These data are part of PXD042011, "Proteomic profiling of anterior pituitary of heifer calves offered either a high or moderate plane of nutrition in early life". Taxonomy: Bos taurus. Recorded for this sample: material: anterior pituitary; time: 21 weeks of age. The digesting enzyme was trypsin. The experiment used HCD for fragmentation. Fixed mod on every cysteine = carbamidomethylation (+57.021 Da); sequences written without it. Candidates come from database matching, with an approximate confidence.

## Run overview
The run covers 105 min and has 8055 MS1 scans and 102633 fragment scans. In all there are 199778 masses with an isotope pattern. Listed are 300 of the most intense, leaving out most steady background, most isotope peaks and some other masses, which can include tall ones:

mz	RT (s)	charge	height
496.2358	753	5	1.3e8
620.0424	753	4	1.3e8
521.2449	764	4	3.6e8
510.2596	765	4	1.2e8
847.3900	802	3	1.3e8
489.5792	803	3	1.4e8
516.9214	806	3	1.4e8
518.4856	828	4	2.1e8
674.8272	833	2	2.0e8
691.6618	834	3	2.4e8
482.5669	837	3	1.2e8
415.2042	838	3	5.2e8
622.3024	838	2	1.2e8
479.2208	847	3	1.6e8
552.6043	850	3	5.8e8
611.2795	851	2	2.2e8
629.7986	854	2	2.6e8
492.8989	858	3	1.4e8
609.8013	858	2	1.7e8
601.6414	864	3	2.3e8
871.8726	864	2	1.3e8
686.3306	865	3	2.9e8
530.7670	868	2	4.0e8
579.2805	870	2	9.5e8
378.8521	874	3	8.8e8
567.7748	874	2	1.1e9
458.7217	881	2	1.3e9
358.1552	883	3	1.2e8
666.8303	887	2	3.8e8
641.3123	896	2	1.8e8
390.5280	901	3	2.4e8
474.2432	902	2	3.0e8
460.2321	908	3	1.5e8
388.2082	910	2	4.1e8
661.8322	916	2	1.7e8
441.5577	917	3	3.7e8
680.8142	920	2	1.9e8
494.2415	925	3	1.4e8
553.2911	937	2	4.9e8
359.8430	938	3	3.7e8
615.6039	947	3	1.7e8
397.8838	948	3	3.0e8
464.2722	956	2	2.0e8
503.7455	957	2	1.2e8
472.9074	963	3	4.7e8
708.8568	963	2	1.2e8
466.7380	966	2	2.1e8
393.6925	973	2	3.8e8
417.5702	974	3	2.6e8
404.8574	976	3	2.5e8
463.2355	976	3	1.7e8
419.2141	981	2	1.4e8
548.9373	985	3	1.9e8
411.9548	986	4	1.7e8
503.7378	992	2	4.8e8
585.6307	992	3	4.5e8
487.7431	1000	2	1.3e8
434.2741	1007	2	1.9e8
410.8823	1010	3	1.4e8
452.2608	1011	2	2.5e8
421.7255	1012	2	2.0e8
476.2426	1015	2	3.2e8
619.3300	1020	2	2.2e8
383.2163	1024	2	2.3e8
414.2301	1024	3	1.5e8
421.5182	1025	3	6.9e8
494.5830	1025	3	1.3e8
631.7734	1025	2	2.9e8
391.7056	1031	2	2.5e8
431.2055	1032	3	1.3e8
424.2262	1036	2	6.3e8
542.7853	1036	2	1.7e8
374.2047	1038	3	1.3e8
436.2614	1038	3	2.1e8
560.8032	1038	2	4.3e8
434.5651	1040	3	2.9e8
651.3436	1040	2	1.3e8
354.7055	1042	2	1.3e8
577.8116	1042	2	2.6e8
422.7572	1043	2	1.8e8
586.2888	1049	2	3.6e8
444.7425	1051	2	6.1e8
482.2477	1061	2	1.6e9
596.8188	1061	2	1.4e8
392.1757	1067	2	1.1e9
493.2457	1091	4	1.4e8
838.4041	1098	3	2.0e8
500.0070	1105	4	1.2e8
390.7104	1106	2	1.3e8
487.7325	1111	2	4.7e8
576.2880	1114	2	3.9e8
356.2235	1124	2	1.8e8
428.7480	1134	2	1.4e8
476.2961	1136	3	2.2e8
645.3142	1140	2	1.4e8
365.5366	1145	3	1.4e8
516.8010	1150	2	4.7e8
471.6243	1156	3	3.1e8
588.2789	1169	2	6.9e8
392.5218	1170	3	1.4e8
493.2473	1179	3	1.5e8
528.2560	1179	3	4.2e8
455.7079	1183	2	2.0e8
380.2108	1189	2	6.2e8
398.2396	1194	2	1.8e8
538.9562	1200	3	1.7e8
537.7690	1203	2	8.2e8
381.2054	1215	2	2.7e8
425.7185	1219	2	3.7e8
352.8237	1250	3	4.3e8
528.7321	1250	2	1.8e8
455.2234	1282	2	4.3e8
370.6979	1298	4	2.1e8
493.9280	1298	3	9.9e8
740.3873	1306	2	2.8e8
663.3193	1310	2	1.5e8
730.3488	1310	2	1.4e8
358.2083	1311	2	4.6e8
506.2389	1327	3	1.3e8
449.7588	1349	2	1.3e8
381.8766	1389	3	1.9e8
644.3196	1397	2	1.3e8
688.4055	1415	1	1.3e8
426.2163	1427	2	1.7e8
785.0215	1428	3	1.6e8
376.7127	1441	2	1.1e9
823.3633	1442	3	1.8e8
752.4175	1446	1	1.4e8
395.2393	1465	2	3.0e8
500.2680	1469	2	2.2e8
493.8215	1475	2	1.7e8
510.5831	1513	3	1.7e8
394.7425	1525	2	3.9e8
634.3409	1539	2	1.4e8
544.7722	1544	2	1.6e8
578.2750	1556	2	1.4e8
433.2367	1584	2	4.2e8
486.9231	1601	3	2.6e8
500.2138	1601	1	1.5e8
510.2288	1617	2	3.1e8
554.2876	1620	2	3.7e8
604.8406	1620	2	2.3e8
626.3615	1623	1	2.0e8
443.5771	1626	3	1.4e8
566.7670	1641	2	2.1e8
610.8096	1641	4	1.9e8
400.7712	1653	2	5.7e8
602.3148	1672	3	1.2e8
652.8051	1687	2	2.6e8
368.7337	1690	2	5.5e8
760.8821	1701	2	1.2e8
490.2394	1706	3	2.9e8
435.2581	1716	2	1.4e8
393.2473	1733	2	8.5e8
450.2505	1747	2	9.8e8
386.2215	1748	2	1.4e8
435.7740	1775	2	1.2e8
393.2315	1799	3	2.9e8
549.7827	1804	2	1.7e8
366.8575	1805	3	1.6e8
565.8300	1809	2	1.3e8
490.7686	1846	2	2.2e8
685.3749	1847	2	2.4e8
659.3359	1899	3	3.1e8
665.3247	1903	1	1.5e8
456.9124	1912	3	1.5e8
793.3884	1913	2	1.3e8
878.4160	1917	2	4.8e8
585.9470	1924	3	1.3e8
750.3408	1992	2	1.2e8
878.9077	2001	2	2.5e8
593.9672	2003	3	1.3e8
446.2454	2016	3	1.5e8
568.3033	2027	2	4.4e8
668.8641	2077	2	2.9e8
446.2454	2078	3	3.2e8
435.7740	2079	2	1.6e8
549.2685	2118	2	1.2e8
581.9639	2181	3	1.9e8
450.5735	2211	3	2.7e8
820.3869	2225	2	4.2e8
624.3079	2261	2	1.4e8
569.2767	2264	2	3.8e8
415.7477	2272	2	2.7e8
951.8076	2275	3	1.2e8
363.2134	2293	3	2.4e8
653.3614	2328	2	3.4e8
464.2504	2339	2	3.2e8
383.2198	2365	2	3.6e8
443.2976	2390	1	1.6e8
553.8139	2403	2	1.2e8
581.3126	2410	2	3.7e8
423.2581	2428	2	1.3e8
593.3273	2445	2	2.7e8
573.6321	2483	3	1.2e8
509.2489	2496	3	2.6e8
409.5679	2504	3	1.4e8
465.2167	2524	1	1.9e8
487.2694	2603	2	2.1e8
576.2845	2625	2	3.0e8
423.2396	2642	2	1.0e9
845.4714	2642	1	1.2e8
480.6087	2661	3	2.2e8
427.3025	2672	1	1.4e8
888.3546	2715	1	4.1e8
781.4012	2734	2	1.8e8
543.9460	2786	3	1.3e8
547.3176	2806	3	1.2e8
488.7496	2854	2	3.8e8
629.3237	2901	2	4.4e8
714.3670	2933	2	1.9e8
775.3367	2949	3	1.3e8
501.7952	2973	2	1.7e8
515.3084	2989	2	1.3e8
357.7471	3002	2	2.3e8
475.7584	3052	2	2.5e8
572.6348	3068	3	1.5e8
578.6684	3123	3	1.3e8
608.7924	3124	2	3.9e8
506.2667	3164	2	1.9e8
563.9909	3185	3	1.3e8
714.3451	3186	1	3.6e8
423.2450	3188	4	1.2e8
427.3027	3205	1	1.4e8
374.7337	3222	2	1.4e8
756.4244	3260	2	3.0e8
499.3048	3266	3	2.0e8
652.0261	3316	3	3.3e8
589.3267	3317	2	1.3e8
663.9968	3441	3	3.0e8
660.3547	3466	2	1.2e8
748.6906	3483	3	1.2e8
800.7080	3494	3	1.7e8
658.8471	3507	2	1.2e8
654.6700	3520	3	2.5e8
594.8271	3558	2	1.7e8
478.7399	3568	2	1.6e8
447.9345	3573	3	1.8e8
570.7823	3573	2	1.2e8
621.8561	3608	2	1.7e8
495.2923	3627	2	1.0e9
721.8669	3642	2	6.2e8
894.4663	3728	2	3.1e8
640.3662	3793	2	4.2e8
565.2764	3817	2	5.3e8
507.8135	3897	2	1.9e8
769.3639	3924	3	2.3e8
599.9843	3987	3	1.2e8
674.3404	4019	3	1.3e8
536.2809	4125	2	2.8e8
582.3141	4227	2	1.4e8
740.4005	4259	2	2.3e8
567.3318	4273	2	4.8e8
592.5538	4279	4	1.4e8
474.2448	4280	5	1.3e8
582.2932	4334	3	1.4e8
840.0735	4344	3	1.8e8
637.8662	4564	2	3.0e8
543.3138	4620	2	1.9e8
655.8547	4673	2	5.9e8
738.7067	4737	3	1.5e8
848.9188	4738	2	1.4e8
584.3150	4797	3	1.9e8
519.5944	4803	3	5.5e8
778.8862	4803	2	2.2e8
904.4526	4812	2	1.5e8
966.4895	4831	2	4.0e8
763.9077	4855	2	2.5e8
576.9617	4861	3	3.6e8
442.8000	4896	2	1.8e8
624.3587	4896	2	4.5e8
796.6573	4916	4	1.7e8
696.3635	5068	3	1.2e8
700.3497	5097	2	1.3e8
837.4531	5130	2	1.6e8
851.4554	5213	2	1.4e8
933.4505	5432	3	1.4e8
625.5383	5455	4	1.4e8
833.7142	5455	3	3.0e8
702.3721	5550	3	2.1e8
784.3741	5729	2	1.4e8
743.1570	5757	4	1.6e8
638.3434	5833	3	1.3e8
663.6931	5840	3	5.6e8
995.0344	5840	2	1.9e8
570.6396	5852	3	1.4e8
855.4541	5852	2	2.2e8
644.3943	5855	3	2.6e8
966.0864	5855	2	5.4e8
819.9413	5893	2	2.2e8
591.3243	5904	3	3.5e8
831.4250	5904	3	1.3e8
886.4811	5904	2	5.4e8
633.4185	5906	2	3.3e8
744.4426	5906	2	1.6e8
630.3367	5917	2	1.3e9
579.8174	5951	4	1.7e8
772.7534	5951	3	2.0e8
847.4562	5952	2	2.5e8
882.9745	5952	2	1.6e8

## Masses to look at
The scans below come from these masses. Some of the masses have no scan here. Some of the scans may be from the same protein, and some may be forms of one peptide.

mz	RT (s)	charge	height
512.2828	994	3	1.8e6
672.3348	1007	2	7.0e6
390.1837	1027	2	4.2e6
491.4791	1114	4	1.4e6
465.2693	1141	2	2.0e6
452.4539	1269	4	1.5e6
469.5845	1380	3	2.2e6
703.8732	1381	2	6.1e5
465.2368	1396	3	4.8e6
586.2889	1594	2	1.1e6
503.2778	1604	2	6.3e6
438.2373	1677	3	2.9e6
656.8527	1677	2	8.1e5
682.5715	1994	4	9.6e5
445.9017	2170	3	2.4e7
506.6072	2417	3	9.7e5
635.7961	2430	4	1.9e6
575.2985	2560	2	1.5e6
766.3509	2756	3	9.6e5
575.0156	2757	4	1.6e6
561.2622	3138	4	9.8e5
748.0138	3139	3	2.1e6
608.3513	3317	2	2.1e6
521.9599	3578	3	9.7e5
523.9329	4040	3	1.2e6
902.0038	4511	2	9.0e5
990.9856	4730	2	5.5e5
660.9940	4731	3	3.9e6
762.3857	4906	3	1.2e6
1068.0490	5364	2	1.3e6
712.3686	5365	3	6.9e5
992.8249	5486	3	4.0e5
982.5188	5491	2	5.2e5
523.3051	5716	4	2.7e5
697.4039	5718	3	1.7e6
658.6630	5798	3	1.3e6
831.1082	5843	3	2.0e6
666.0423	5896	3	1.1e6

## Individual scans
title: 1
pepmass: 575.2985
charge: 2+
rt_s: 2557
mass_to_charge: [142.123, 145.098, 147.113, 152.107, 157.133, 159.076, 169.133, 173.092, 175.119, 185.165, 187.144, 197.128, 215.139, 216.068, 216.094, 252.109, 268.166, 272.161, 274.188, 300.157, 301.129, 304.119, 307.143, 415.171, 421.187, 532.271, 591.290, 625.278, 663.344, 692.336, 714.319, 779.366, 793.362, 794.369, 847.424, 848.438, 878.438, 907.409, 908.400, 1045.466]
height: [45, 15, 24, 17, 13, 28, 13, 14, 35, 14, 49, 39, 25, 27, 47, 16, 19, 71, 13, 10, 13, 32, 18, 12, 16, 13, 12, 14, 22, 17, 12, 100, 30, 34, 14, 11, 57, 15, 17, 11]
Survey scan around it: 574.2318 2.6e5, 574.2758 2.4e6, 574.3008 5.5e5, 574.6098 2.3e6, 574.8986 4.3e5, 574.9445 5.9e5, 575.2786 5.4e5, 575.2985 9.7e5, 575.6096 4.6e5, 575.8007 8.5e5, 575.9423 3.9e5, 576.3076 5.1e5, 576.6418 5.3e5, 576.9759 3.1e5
Peptide call: TGLVSTTWER - 99%
Source protein: DCC-interacting protein 13-beta (APPL2, Q1RMW4)
Explained peaks: 159.076 = b2 | 175.119 = y1 | 272.161 = b3 | 591.290 = y4 | 692.336 = y5 | 779.366 = y6 | 878.438 = y7
Probably mixed in: LTALDYHNPAGFNCK [z=3] - 147.113 = y1 | 215.139 = b2 | 307.143 = y2 | 421.187 = y3 | 625.278 = y5 | 793.362 = y7 | 907.409 = y8

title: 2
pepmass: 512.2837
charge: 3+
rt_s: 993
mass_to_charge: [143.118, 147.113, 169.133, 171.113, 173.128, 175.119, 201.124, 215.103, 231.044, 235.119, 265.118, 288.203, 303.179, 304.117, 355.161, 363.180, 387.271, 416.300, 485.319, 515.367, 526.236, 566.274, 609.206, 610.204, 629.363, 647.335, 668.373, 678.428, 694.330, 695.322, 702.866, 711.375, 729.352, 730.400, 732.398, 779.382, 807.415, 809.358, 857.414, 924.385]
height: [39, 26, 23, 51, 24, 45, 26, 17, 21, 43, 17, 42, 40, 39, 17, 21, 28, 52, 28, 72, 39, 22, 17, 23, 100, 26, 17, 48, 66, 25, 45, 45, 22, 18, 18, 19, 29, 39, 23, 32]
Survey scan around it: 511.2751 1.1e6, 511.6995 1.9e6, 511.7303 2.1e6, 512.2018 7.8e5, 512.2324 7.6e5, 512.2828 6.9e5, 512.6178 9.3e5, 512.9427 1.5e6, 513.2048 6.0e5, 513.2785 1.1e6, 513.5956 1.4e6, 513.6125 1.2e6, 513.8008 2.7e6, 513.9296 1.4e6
Peptide call: LSERENQYVLRK - 99%
Source protein: Laminin subunit alpha-4 (LAMA4, A0A3Q1N9E9)
Explained peaks: 147.113 = y1 | 173.128 = a2 | 201.124 = b2 | 416.300 = y3 | 515.367 = y4 | 678.428 = y5 | 702.866 = y11-NH3++ | 711.375 = y11++ | 729.352 = b6 | 857.414 = b7

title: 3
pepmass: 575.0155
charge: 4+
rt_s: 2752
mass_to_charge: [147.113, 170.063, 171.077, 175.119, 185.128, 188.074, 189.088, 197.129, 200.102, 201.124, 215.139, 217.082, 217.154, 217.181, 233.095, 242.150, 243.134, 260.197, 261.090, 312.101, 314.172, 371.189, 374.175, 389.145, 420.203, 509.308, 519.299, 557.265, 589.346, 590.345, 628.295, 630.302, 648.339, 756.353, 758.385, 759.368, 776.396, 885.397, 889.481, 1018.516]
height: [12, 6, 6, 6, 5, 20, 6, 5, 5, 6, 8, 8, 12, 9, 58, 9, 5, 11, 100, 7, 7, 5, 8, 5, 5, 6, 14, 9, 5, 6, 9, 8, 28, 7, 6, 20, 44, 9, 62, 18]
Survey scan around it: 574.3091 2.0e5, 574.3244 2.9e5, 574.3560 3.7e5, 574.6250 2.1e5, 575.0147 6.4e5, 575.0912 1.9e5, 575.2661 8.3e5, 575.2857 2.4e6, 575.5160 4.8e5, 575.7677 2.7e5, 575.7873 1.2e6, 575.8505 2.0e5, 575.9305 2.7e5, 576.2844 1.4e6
Peptide call: ESMDTINHATQLAEQAHNMR - 90%
Source protein: Laminin subunit alpha-4 (LAMA4, A0A3Q1N9E9)
Explained peaks: 175.119 = y1 | 189.088 = a2 | 217.082 = b2 | 420.203 = y3 | 557.265 = y4 | 628.295 = y5 | 756.353 = y6 | 885.397 = y7
Probably mixed in: MELQEMQLK [z=2] - 147.113 = y1 | 260.197 = y2 | 261.090 = b2 | 374.175 = b3 | 519.299 = y4 | 648.339 = y5 | 776.396 = y6 | 889.481 = y7 | 1018.516 = y8

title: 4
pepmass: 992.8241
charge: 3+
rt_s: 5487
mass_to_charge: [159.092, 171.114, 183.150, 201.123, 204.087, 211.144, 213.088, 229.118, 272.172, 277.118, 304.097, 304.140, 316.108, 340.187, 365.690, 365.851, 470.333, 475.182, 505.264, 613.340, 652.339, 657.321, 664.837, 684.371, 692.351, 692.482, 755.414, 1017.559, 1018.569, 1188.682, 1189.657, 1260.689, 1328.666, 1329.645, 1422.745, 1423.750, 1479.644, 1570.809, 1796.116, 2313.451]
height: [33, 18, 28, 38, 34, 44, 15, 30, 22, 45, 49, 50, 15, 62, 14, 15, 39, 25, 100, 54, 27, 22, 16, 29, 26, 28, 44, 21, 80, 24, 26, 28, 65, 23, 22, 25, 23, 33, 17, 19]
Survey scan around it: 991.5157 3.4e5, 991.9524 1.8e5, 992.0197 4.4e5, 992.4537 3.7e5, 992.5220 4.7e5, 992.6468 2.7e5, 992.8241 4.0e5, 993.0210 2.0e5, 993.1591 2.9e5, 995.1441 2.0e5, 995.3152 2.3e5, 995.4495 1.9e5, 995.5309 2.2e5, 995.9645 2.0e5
Peptide call: ASQQELLSLDEAVYTPDFDVAAPQVNR - 60%
Source protein: DCC-interacting protein 13-beta (APPL2, Q1RMW4), if the peptide is right
Explained peaks: 613.340 = y5 | 657.321 = b6 | 664.837 = y12++ | 684.371 = y6 | 755.414 = y7 | 1328.666 = y12

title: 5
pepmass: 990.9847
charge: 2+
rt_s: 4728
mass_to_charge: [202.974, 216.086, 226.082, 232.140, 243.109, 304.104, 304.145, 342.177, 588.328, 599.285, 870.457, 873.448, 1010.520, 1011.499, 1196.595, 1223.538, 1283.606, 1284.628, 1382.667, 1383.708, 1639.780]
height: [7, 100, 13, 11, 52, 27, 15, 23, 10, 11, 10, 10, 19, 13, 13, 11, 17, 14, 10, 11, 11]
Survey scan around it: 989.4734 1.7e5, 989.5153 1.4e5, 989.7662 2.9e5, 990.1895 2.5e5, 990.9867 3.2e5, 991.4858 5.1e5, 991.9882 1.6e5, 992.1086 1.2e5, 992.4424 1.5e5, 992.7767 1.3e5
Peptide call: NQVQEVSWHDVAGWLGR - 99%
Source protein: ATP-dependent 6-phosphofructokinase, liver type (PFKL, A1A4J1)
Explained peaks: 226.082 = b2-NH3 | 232.140 = y2 | 243.109 = b2 | 342.177 = b3 | 588.328 = y5 | 599.285 = b5 | 873.448 = y8 | 1010.520 = y9 | 1196.595 = y10 | 1223.538 = b10 | 1283.606 = y11 | 1639.780 = y14

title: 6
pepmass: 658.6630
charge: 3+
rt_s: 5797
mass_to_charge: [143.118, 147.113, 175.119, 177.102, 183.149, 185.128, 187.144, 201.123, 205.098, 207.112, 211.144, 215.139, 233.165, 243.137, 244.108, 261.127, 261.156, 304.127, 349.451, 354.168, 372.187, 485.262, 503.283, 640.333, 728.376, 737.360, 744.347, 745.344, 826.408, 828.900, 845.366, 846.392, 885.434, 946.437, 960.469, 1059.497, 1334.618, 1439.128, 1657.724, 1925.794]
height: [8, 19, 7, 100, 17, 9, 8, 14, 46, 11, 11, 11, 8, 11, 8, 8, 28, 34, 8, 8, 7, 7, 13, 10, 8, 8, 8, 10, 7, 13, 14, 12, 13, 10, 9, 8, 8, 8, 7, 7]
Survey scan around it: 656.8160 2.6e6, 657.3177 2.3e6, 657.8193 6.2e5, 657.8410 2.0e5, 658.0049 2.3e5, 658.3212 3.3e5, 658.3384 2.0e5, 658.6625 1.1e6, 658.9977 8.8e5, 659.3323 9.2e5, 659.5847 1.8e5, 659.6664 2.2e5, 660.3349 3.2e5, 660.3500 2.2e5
Peptide call: GFLSDLRDMLDAHLENK - 90%
Source protein: NIF3-like protein 1 (NIF3L1, Q05B89)
Explained peaks: 147.113 = y1 | 177.102 = a2 | 201.123 = int(LS) | 205.098 = b2 | 243.137 = y4-H2O++ | 261.156 = y2 | 372.187 = y3-H2O | 485.262 = y4-H2O | 503.283 = y4 | 640.333 = y5 | 826.408 = y7 | 828.900 = y14++ | 885.434 = y15++ | 1334.618 = b12

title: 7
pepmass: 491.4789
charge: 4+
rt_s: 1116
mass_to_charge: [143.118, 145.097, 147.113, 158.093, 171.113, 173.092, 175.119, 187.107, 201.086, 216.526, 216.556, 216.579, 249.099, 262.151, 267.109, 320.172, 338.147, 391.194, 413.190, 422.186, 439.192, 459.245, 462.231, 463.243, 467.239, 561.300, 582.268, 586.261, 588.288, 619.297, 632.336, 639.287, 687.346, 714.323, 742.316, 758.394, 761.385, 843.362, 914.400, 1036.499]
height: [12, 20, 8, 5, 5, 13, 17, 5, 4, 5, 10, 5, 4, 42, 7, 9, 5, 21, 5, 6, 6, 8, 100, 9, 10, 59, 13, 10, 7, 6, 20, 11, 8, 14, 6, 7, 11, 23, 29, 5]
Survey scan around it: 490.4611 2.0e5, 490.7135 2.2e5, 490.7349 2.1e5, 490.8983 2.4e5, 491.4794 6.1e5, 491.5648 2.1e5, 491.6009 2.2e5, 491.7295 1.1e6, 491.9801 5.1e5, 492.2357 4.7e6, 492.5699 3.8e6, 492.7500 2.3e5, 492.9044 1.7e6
Peptide call: RYFDGSGGNNHAVEHFR - 99%
Source protein: Ubiquitin carboxyl-terminal hydrolase (USP5, F1N3P2)
Explained peaks: 158.093 = y1-NH3 | 175.119 = y1 | 320.172 = b2 | 459.245 = y3 | 467.239 = b3 | 582.268 = b4 | 588.288 = y4 | 619.297 = y11++ | 639.287 = b5 | 758.394 = y6
Probably mixed in: TAEHFQEAVAESR [z=3] - 173.092 = b2 | 262.151 = y2 | 391.194 = y3 | 439.192 = b4 | 462.231 = y4 | 561.300 = y5 | 586.261 = b5 | 632.336 = y6 | 714.323 = b6 | 843.362 = b7 | 914.400 = b8 | 1036.499 = y9

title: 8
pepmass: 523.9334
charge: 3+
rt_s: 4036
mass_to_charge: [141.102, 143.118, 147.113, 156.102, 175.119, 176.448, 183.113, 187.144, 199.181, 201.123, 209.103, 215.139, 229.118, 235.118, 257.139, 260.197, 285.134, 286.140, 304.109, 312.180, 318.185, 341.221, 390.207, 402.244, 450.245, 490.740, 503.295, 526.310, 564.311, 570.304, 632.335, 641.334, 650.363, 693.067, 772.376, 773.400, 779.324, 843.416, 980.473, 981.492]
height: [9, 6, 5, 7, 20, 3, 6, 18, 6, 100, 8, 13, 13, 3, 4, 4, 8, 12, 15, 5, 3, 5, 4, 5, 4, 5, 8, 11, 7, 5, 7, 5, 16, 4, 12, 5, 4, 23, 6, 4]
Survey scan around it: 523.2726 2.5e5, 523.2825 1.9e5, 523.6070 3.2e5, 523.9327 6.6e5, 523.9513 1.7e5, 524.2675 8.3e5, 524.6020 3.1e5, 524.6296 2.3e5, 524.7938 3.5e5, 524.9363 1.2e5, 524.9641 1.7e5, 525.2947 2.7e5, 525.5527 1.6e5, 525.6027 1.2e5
Peptide call: DITLFHAMDTLHR - 99%
Source protein: Metastasis associated 1 (MTA1, A0A3Q1MK17)
Explained peaks: 175.119 = y1 | 187.144 = int(IT-CO) | 201.123 = a2 | 209.103 = int(HA) | 215.139 = int(IT) | 229.118 = b2 | 257.139 = int(FH-CO) | 285.134 = int(FH) | 312.180 = y2 | 490.740 = y8++ | 526.310 = y4 | 641.334 = y5 | 772.376 = y6 | 843.416 = y7 | 980.473 = y8

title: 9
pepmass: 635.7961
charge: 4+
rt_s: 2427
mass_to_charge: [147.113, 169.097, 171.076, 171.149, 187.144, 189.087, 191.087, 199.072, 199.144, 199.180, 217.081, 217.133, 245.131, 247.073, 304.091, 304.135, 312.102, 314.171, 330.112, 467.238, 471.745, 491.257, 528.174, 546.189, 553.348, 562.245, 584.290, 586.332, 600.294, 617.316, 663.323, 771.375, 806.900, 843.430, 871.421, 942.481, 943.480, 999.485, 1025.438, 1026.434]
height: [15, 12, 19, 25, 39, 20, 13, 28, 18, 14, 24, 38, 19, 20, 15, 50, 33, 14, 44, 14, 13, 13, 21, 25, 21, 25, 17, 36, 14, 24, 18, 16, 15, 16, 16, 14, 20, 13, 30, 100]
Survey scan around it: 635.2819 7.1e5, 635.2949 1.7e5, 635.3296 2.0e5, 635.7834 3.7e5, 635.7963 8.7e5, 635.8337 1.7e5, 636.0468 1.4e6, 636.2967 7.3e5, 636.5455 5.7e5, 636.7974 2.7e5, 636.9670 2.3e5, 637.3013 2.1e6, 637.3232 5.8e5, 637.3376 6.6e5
Compared with scan 3, the neutral mass is about 243.12 Da heavier. Recurring here: scan 3's b2. Moved by the same mass: that scan's y3 to 663.323 (y5 here), y5 to 871.421 (y7 here), y6 to 999.485 (y8 here).
Peptide call: ESMDTINHATQLAEQAHNMRDK - 90%
Source protein: Laminin subunit alpha-4 (LAMA4, A0A3Q1N9E9)
Explained peaks: 147.113 = y1 | 189.087 = a2 | 199.072 = b2-H2O | 217.081 = b2 | 314.171 = int(LAE) | 330.112 = b3-H2O | 546.189 = b5-H2O | 600.294 = y10++ | 663.323 = y5 | 771.375 = y13++ | 806.900 = y14++ | 871.421 = y7 | 999.485 = y8

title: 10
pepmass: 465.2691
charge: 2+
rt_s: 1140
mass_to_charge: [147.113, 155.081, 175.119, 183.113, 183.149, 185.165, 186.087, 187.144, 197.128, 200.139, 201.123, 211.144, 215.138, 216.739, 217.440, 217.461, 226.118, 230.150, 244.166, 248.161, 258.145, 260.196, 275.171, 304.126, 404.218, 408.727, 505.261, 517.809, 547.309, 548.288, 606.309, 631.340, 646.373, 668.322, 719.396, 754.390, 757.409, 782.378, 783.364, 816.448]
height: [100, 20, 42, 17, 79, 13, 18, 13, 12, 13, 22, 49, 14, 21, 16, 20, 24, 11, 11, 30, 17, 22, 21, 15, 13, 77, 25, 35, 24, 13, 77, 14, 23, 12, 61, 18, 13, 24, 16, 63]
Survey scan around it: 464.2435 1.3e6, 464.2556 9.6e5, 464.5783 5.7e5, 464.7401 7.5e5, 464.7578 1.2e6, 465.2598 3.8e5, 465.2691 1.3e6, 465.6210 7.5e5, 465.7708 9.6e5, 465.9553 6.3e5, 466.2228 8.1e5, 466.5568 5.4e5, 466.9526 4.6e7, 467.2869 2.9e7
Peptide call: IPLTTEQK - 99%
Source protein: Nuclear pore complex protein Nup85 (NUP85, Q3ZC98)
Explained peaks: 147.113 = y1 | 183.149 = a2 | 187.144 = int(LT-CO) | 197.128 = int(LT-H2O) | 211.144 = b2 | 215.138 = int(LT) | 258.145 = y2-NH3 | 275.171 = y2 | 404.218 = y3 | 408.727 = y7++ | 505.261 = y4 | 606.309 = y5 | 719.396 = y6 | 816.448 = y7

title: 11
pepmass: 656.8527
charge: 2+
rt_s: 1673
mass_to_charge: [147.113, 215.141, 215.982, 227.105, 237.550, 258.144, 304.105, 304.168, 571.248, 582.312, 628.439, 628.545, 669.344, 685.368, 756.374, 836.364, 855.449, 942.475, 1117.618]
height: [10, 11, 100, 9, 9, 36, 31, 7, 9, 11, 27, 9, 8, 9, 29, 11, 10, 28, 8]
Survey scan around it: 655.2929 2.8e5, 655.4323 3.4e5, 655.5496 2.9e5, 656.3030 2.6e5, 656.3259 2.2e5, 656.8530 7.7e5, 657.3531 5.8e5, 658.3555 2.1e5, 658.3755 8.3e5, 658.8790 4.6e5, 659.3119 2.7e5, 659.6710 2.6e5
Peptide call: SGLLSVSSGAAAHR - 90%
Source protein: Laminin subunit alpha-4 (LAMA4, A0A3Q1N9E9)
Explained peaks: 258.144 = b3 | 582.312 = y6 | 669.344 = y7 | 756.374 = y8 | 855.449 = y9 | 942.475 = y10

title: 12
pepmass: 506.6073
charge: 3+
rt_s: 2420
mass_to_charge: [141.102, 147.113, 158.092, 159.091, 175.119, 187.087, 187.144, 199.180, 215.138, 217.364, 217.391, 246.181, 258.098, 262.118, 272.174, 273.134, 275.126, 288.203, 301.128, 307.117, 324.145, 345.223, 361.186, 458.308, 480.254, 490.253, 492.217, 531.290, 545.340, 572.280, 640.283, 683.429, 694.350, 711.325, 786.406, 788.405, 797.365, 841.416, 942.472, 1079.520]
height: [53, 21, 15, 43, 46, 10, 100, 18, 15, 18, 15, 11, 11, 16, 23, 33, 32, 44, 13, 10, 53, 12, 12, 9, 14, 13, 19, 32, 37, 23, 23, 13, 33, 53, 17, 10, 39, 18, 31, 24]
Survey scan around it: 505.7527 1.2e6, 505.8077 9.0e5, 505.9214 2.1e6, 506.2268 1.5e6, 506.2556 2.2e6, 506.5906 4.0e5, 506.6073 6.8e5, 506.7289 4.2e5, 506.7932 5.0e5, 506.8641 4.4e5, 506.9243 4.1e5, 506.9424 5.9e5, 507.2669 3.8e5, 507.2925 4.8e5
Peptide call: YGRDPPTSVSLGLR - 90%
Source protein: Eyes absent homolog (EYA1, F1MKX9)
Explained peaks: 158.092 = y1-NH3 | 175.119 = y1 | 288.203 = y2 | 345.223 = y3 | 458.308 = y4 | 492.217 = b4 | 545.340 = y5

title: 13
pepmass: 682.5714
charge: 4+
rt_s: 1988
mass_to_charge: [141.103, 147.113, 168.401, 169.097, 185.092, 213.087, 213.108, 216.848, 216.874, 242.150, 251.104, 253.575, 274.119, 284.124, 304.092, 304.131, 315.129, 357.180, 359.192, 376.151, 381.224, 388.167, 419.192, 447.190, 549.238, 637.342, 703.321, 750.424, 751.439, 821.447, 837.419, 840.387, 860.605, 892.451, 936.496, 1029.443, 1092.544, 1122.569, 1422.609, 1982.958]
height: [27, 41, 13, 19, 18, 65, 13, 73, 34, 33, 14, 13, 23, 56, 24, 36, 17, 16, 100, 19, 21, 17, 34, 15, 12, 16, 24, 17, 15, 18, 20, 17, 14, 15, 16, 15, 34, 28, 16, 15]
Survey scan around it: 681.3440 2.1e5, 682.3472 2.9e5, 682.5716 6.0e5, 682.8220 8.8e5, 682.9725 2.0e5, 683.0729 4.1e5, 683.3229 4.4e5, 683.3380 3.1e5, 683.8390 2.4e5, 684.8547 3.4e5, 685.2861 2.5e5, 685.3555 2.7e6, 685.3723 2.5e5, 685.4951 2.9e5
Peptide call: APDYPTEGTHRVEFSVTHTQDPDK - 90%
Source protein: NIF3-like protein 1 (NIF3L1, Q05B89)
Explained peaks: 141.103 = a2 | 147.113 = y1 | 169.097 = b2 | 284.124 = b3 | 359.192 = y3 | 376.151 = int(PDY) | 419.192 = a4 | 447.190 = b4 | 703.321 = y6 | 840.387 = y7

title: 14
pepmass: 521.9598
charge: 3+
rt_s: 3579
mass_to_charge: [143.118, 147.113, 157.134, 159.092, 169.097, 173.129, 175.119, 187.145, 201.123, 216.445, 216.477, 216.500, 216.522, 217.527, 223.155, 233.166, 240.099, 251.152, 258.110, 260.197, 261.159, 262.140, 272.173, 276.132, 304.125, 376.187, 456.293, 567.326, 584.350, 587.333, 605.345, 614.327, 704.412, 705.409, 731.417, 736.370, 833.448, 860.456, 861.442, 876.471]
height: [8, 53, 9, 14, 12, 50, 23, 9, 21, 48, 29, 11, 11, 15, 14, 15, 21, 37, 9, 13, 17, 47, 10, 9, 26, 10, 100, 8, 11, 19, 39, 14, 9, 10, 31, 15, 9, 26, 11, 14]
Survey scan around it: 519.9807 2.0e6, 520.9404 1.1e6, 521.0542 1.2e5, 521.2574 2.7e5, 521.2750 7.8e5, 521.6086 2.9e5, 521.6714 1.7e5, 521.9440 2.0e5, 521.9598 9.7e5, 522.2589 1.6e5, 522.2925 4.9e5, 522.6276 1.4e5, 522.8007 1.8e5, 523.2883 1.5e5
Peptide call: HLPASVVEFQPALR - 99%
Source protein: Conserved oligomeric Golgi complex subunit 1 (COG1, E1BK29)
Explained peaks: 175.119 = y1 | 223.155 = a2 | 251.152 = b2 | 376.187 = int(VEF) | 456.293 = y4 | 567.326 = y5-NH3 | 584.350 = y5 | 587.333 = b6-H2O | 605.345 = b6 | 704.412 = b7 | 731.417 = y6 | 833.448 = b8 | 860.456 = y7

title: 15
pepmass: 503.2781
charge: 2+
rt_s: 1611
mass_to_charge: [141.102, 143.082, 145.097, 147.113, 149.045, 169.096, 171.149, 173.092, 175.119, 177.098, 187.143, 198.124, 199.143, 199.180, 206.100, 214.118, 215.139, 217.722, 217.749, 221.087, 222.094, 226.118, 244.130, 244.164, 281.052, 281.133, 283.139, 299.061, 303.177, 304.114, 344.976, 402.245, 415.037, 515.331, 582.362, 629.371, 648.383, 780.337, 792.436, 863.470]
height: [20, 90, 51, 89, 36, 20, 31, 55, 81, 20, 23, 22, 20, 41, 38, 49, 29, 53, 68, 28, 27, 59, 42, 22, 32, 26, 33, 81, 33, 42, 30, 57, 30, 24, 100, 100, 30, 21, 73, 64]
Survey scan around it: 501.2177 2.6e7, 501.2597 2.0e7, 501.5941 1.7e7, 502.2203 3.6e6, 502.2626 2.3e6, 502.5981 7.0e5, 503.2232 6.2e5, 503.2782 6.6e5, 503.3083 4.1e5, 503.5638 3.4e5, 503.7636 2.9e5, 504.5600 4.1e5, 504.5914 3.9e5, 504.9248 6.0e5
Peptide call: AAAYNLVQR - 99%
Source protein: ATP-dependent 6-phosphofructokinase, liver type (PFKL, A1A4J1)
Explained peaks: 143.082 = b2 | 175.119 = y1 | 214.118 = b3 | 303.177 = y2 | 402.245 = y3 | 515.331 = y4 | 629.371 = y5 | 792.436 = y6 | 863.470 = y7

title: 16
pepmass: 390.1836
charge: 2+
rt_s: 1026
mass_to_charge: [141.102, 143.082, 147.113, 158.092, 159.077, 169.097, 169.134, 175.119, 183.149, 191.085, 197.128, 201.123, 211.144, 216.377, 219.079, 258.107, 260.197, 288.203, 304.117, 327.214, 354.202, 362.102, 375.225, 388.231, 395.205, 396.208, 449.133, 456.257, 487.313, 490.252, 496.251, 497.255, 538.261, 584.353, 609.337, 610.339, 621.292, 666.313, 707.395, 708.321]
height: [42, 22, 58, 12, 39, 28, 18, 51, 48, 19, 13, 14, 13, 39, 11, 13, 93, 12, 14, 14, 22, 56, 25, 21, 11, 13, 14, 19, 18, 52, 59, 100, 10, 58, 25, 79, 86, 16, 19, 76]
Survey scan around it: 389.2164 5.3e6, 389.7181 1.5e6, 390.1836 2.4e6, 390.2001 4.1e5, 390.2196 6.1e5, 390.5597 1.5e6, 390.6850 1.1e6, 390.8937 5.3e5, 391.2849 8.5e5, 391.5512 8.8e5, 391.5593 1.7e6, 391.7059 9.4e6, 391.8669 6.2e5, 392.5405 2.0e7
Peptide call: ASMDDLK - 99%
Source protein: Laminin subunit alpha-4 (LAMA4, A0A3Q1N9E9)
Explained peaks: 147.113 = y1 | 159.077 = b2 | 260.197 = y2 | 362.102 = int(MDD) | 375.225 = y3 | 449.133 = int(SMDD) | 490.252 = y4 | 621.292 = y5 | 708.321 = y6

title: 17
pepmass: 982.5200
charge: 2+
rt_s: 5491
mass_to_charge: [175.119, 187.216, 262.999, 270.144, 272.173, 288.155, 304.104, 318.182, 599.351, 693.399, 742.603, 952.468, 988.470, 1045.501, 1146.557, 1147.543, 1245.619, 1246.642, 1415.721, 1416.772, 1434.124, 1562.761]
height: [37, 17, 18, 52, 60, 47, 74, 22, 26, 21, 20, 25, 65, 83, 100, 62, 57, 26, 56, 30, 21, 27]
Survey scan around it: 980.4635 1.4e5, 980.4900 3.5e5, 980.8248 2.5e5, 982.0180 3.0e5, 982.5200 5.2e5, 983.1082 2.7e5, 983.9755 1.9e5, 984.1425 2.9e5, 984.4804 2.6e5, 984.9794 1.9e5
Peptide call: TSVLFGLVTGPENQFTPR at M+1 - 90%
Source protein: Conserved oligomeric Golgi complex subunit 1 (COG1, E1BK29)
Explained peaks: 175.119 = y1 | 270.144 = b3-H2O | 272.173 = y2 | 288.155 = b3 | 318.182 = int(LFG) | 988.470 = y8 | 1045.501 = y9 | 1146.557 = y10 | 1245.619 = y11 | 1415.721 = y13

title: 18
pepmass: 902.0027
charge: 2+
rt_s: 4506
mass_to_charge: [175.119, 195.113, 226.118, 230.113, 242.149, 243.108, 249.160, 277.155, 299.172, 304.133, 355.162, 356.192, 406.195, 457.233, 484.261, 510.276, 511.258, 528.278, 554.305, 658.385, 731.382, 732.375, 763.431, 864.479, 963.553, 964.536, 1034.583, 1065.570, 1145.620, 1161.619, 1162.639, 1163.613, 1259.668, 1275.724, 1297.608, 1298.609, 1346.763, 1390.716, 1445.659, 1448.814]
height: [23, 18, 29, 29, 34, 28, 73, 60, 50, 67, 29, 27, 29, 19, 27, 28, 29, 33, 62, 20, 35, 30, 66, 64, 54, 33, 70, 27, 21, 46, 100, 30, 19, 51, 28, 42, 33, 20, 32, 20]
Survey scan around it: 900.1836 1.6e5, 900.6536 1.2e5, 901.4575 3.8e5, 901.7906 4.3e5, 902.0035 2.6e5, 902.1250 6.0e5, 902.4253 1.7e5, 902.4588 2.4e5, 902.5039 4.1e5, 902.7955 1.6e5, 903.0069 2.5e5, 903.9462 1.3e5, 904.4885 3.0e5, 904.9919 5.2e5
Peptide call: LNQTALQAVTPITSFAK - 98%
Source protein: DCC-interacting protein 13-beta (APPL2, Q1RMW4)
Explained peaks: 299.172 = int(QAV) | 356.192 = b3 | 528.278 = b5 | 763.431 = y7 | 864.479 = y8 | 963.553 = y9 | 1034.583 = y10 | 1145.620 = y11-NH3 | 1162.639 = y11 | 1275.724 = y12 | 1346.763 = y13

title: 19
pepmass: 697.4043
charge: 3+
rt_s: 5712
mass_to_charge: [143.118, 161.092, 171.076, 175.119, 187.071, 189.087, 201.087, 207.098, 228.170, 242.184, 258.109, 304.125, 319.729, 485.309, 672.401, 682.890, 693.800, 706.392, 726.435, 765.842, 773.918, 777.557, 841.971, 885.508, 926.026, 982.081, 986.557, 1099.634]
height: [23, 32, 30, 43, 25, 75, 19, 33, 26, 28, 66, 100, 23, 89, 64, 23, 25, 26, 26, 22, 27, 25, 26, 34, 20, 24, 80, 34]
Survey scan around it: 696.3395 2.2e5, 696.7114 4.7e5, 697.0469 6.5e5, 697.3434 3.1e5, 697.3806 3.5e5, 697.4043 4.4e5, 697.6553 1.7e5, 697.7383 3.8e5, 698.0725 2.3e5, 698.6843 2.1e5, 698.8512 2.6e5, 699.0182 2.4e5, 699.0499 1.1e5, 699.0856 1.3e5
Peptide call: KLEEIIHQITNVEAIIAR - 90%
Source protein: Rab3 GTPase-activating protein catalytic subunit (RAB3GAP1, A0A3Q1MFP2)
Explained peaks: 175.119 = y1 | 242.184 = b2 | 672.401 = y6 | 682.890 = y12++ | 726.435 = b6 | 885.508 = y8 | 986.557 = y9 | 1099.634 = y10

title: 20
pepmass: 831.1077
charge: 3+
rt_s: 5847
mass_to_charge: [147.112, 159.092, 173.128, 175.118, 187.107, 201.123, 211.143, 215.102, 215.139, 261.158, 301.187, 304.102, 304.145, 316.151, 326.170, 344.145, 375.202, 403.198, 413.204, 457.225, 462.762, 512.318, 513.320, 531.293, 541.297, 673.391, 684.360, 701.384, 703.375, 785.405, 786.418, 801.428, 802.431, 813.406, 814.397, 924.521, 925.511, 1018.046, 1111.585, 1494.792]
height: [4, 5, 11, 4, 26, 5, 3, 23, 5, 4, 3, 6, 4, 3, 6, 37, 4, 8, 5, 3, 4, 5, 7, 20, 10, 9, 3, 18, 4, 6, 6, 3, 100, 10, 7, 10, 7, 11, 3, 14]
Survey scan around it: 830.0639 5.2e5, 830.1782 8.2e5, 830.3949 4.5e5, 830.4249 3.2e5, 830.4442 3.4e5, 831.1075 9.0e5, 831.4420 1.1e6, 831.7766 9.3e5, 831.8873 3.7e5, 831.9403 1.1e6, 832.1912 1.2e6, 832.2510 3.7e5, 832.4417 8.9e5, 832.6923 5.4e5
Peptide call: DVEIPLDSKPVSTWPAYFSIVK - 90%
Source protein: Laminin subunit alpha-4 (LAMA4, A0A3Q1N9E9)
Explained peaks: 147.112 = y1 | 159.092 = Imm-W | 187.107 = a2 | 215.102 = b2 | 215.139 = y4-NH3++ | 316.151 = a3 | 326.170 = int(PLD) | 344.145 = b3 | 413.204 = int(PLDS) | 457.225 = b4 | 462.762 = y8++ | 541.297 = int(PLDSK) | 924.521 = y8 | 1018.046 = y18++ | 1494.792 = y13

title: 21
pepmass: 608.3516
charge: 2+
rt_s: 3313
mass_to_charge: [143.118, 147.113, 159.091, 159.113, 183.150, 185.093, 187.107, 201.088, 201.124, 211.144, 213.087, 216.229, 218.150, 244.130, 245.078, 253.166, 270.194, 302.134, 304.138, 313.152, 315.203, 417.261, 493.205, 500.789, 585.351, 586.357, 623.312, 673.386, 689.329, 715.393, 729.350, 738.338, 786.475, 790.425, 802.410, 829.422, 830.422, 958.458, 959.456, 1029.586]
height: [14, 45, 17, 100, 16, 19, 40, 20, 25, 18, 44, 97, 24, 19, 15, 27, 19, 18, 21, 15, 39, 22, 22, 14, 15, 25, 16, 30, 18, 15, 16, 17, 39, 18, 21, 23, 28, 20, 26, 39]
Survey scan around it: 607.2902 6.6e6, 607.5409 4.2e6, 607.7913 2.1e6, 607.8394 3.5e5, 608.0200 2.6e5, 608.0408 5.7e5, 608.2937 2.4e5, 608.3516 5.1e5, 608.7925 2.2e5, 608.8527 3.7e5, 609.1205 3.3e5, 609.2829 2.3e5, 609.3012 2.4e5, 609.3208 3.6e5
Peptide call: SVSGVLSGLTPAK - 99%
Source protein: Metastasis associated 1 (MTA1, A0A3Q1MK17)
Explained peaks: 147.113 = y1 | 159.113 = a2 | 187.107 = b2 | 201.124 = y2-NH3 | 218.150 = y2 | 244.130 = int(VSG) | 313.152 = b4-H2O | 315.203 = y3 | 586.357 = y6 | 673.386 = y7 | 786.475 = y8 | 1029.586 = y11
Probably mixed in: LRFPAEDEFPDLSGHNNHMAK [z=4] - 270.194 = b2 | 417.261 = b3 | 585.351 = b5 | 829.422 = b7 | 958.458 = b8

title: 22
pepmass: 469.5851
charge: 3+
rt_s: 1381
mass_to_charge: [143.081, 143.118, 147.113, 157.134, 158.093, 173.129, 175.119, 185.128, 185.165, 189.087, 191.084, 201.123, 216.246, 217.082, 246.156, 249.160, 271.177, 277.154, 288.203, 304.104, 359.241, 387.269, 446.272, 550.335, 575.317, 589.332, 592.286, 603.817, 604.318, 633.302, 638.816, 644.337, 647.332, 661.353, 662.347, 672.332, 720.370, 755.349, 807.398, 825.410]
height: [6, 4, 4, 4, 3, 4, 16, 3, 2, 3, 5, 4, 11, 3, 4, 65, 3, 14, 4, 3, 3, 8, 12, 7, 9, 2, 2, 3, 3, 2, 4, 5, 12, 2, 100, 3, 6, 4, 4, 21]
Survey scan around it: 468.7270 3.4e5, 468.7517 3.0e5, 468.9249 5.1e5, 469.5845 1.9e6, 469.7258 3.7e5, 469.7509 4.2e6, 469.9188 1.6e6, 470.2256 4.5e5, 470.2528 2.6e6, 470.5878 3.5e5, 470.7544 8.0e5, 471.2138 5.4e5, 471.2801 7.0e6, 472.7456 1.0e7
Relative to scan 2, this peptide measures about 128.10 Da lighter. The peaks in common include scan 2's b2. Moved by the same mass, divided by the ion's charge: that scan's y3 to 288.203 (y2 here), y4 to 387.269 (y3 here), y5 to 550.335 (y4 here), y11++ to 647.332 (y10++ here).
Peptide call: LSERENQYVLR - 99%
Source protein: Laminin subunit alpha-4 (LAMA4, A0A3Q1N9E9)
Explained peaks: 158.093 = y1-NH3 | 173.129 = a2 | 175.119 = y1 | 201.123 = b2 | 271.177 = y2-NH3 | 288.203 = y2 | 387.269 = y3 | 550.335 = y4 | 603.817 = y9++ | 604.318 = y9++ isotope | 638.816 = y10-NH3++ | 647.332 = y10++

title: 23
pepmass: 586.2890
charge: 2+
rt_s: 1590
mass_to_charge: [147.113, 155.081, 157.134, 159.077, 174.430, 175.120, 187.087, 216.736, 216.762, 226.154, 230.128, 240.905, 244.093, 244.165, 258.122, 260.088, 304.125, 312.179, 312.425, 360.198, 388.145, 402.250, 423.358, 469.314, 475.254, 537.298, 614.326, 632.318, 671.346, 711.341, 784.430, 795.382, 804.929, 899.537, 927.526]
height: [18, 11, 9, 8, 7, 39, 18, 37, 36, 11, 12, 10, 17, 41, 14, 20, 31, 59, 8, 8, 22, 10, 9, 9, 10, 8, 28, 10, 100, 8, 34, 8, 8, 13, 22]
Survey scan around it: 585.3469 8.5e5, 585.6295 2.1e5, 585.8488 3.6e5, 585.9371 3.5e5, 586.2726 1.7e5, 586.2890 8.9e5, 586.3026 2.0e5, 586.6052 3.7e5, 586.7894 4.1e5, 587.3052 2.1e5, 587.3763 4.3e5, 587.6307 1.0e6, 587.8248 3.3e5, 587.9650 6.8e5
Peptide call: SGDQLGPDNLR - 99%
Source protein: Rab3 GTPase-activating protein catalytic subunit (RAB3GAP1, A0A3Q1MFP2)
Explained peaks: 175.120 = y1 | 260.088 = b3 | 388.145 = b4 | 402.250 = y3 | 614.326 = y5 | 671.346 = y6 | 784.430 = y7

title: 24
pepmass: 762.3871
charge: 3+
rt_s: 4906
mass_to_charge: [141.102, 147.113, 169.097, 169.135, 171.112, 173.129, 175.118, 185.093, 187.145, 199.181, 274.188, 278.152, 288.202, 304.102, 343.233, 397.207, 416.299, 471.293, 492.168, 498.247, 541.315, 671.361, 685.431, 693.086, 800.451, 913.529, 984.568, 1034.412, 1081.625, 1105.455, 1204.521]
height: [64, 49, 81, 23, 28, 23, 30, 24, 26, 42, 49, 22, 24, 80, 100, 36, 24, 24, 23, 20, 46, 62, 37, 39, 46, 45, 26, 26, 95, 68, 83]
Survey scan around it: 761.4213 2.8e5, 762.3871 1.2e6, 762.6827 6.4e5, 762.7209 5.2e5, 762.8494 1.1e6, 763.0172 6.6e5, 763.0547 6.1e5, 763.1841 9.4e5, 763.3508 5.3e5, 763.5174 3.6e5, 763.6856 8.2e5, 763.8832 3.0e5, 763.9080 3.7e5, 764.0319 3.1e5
Peptide call: DNDFIYHEAVPALDTLQPVK - 99%
Source protein: Tyrosine-protein phosphatase non-receptor type 23 (PTPN23, E1BIU7)
Explained peaks: 141.102 = int(PA-CO) | 147.113 = y1 | 169.097 = int(PA) | 171.112 = int(AV) | 343.233 = y3 | 397.207 = int(EAVP) | 471.293 = y4 | 492.168 = b4 | 541.315 = y10++ | 685.431 = y6 | 800.451 = y7 | 913.529 = y8 | 984.568 = y9 | 1034.412 = b8 | 1081.625 = y10 | 1105.455 = b9 | 1204.521 = b10

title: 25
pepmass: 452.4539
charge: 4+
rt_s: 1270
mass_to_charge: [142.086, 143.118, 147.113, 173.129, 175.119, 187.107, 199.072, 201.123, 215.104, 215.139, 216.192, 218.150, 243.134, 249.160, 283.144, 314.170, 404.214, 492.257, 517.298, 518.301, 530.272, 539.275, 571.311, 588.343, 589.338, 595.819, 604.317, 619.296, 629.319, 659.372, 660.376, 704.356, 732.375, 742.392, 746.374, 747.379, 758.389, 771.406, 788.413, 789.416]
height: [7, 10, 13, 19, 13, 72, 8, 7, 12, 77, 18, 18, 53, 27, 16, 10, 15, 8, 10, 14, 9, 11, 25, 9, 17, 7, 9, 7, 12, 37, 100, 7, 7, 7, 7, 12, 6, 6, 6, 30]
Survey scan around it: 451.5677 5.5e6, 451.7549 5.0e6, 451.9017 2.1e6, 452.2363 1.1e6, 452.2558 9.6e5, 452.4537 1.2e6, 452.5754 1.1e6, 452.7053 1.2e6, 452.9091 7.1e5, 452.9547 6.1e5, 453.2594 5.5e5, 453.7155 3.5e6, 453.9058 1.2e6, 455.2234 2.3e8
Compared with scan 7, this peptide measures about 156.10 Da lighter. Shared peaks include that scan's y1, y6 and y11++.
Peptide call: YFDGSGGNNHAVEHFR - 60%
Source protein: Ubiquitin carboxyl-terminal hydrolase (USP5, F1N3P2), if the peptide is right
Explained peaks: 175.119 = y1 | 283.144 = a2 | 619.296 = y11++ | 758.389 = y6

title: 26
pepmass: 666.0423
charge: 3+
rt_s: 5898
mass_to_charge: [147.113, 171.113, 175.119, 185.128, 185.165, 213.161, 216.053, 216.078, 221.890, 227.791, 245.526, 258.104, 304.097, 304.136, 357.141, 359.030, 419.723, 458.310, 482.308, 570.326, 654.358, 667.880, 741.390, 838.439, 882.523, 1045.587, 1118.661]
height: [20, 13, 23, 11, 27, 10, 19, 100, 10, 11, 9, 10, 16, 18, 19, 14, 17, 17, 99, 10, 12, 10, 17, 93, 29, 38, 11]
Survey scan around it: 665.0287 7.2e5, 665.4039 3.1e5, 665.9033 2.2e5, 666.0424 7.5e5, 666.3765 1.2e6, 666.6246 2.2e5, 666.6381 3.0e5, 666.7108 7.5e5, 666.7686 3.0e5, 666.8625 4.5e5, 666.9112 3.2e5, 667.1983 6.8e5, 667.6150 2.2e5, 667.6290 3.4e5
Peptide call: VKLEDLLAYLPSGDPLPR - 90%
Source protein: Conserved oligomeric Golgi complex subunit 1 (COG1, E1BK29)
Explained peaks: 175.119 = y1 | 185.128 = int(LA) | 357.141 = int(PSGD) | 419.723 = y8++ | 482.308 = y4 | 654.358 = y6 | 741.390 = y7 | 838.439 = y8 | 882.523 = b8 | 1045.587 = b9

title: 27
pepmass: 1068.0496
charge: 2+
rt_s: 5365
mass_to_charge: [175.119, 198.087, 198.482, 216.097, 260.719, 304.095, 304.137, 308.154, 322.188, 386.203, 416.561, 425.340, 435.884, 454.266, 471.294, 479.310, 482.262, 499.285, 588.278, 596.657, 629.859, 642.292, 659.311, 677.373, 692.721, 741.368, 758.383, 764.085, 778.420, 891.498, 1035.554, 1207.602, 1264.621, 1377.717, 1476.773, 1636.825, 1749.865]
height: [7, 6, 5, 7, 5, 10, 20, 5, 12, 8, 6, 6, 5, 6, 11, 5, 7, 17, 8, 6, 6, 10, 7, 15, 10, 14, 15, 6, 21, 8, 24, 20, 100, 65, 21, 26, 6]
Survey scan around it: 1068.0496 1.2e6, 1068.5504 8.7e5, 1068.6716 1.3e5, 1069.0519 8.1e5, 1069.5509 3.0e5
Peptide call: GITNLCVIGGDGSLTGANIFR - 99%
Source protein: ATP-dependent 6-phosphofructokinase, liver type (PFKL, A1A4J1)
Explained peaks: 175.119 = y1 | 198.087 = int(TN-H2O) | 216.097 = int(TN) | 322.188 = y2 | 386.203 = b4 | 471.294 = a5 | 482.262 = b5-NH3 | 499.285 = b5 | 642.292 = b6-NH3 | 659.311 = b6 | 677.373 = y6 | 741.368 = b7-NH3 | 758.383 = b7 | 778.420 = y7 | 891.498 = y8 | 1035.554 = y10 | 1207.602 = y12 | 1264.621 = y13 | 1377.717 = y14 | 1476.773 = y15 | 1636.825 = y16 | 1749.865 = y17

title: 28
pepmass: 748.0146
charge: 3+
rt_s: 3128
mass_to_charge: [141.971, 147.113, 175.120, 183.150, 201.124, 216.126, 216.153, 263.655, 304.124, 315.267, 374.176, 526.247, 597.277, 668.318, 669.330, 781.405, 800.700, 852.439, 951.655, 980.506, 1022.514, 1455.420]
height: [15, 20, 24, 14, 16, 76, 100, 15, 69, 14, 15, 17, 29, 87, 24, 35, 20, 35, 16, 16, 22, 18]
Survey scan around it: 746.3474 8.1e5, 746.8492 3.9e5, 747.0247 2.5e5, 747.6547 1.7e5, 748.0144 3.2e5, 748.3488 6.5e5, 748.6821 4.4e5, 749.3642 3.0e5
Peptide call: DGSGSVEHHELNQAIAAMGYR - 90%
Source protein: Grancalcin (GCA, F1N7I6)
Explained peaks: 175.120 = y1 | 526.247 = y4 | 597.277 = y5 | 668.318 = y6 | 781.405 = y7 | 852.439 = y8 | 980.506 = y9

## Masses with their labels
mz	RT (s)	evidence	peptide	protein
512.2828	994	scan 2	LSERENQYVLRK	LAMA4
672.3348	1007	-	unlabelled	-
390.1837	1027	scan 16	ASMDDLK	LAMA4
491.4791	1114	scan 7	RYFDGSGGNNHAVEHFR	USP5
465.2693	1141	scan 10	IPLTTEQK	NUP85
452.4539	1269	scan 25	YFDGSGGNNHAVEHFR (uncertain)	USP5, if the peptide is right
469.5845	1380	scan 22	LSERENQYVLR	LAMA4
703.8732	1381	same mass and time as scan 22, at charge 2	LSERENQYVLR	LAMA4
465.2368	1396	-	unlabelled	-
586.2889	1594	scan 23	SGDQLGPDNLR	RAB3GAP1
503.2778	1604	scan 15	AAAYNLVQR	PFKL
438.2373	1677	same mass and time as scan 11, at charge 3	SGLLSVSSGAAAHR	LAMA4
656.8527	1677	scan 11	SGLLSVSSGAAAHR	LAMA4
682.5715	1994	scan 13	APDYPTEGTHRVEFSVTHTQDPDK	NIF3L1
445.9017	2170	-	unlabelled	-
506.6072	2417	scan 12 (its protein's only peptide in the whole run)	YGRDPPTSVSLGLR	EYA1 (rests on one peptide)
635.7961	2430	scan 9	ESMDTINHATQLAEQAHNMRDK	LAMA4
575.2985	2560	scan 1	TGLVSTTWER	APPL2
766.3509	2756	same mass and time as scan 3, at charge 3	ESMDTINHATQLAEQAHNMR	LAMA4
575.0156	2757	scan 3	ESMDTINHATQLAEQAHNMR	LAMA4
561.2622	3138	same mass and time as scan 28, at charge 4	DGSGSVEHHELNQAIAAMGYR	GCA
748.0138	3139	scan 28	DGSGSVEHHELNQAIAAMGYR	GCA
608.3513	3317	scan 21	SVSGVLSGLTPAK	MTA1
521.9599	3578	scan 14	HLPASVVEFQPALR	COG1
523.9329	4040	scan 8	DITLFHAMDTLHR	MTA1
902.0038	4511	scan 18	LNQTALQAVTPITSFAK	APPL2
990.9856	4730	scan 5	NQVQEVSWHDVAGWLGR	PFKL
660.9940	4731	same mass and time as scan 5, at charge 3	NQVQEVSWHDVAGWLGR	PFKL
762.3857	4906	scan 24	DNDFIYHEAVPALDTLQPVK	PTPN23
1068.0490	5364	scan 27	GITNLCVIGGDGSLTGANIFR	PFKL
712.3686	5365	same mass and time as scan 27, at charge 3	GITNLCVIGGDGSLTGANIFR	PFKL
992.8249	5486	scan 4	ASQQELLSLDEAVYTPDFDVAAPQVNR (uncertain)	APPL2, if the peptide is right
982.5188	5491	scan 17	TSVLFGLVTGPENQFTPR at M+1	COG1
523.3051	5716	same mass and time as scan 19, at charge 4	KLEEIIHQITNVEAIIAR	RAB3GAP1
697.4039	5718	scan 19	KLEEIIHQITNVEAIIAR	RAB3GAP1
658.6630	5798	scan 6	GFLSDLRDMLDAHLENK	NIF3L1
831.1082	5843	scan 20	DVEIPLDSKPVSTWPAYFSIVK	LAMA4
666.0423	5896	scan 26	VKLEDLLAYLPSGDPLPR	COG1

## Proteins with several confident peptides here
- Scans 1 and 18: 2 peptides of DCC-interacting protein 13-beta (APPL2, Q1RMW4). These scans cover residues 290-299 and 390-406 of its 662 residues. Scan 4 may belong here too.
- Scans 2, 3, 9, 11, 16, 20 and 22: 7 peptides of Laminin subunit alpha-4 (LAMA4, A0A3Q1N9E9). These scans cover residues 296-309, 325-336, 373-394, 850-856 and 915-936 of its 1824 residues.
- Scans 5, 15 and 27: 3 peptides of ATP-dependent 6-phosphofructokinase, liver type (PFKL, A1A4J1). These scans cover residues 100-129 and 445-461 of its 780 residues.
- Scans 6 and 13: 2 peptides of NIF3-like protein 1 (NIF3L1, Q05B89). These scans cover residues 158-181 and 345-361 of its 377 residues.
- Scans 8 and 21: 2 peptides of Metastasis associated 1 (MTA1, A0A3Q1MK17). These scans cover residues 248-260 and 555-567 of its 719 residues.
- Scans 14, 17 and 26: 3 peptides of Conserved oligomeric Golgi complex subunit 1 (COG1, E1BK29). These scans cover residues 343-356, 545-562 and 890-907 of its 1001 residues.
- Scans 19 and 23: 2 peptides of Rab3 GTPase-activating protein catalytic subunit (RAB3GAP1, A0A3Q1MFP2). These scans cover residues 553-563 and 829-846 of its 989 residues.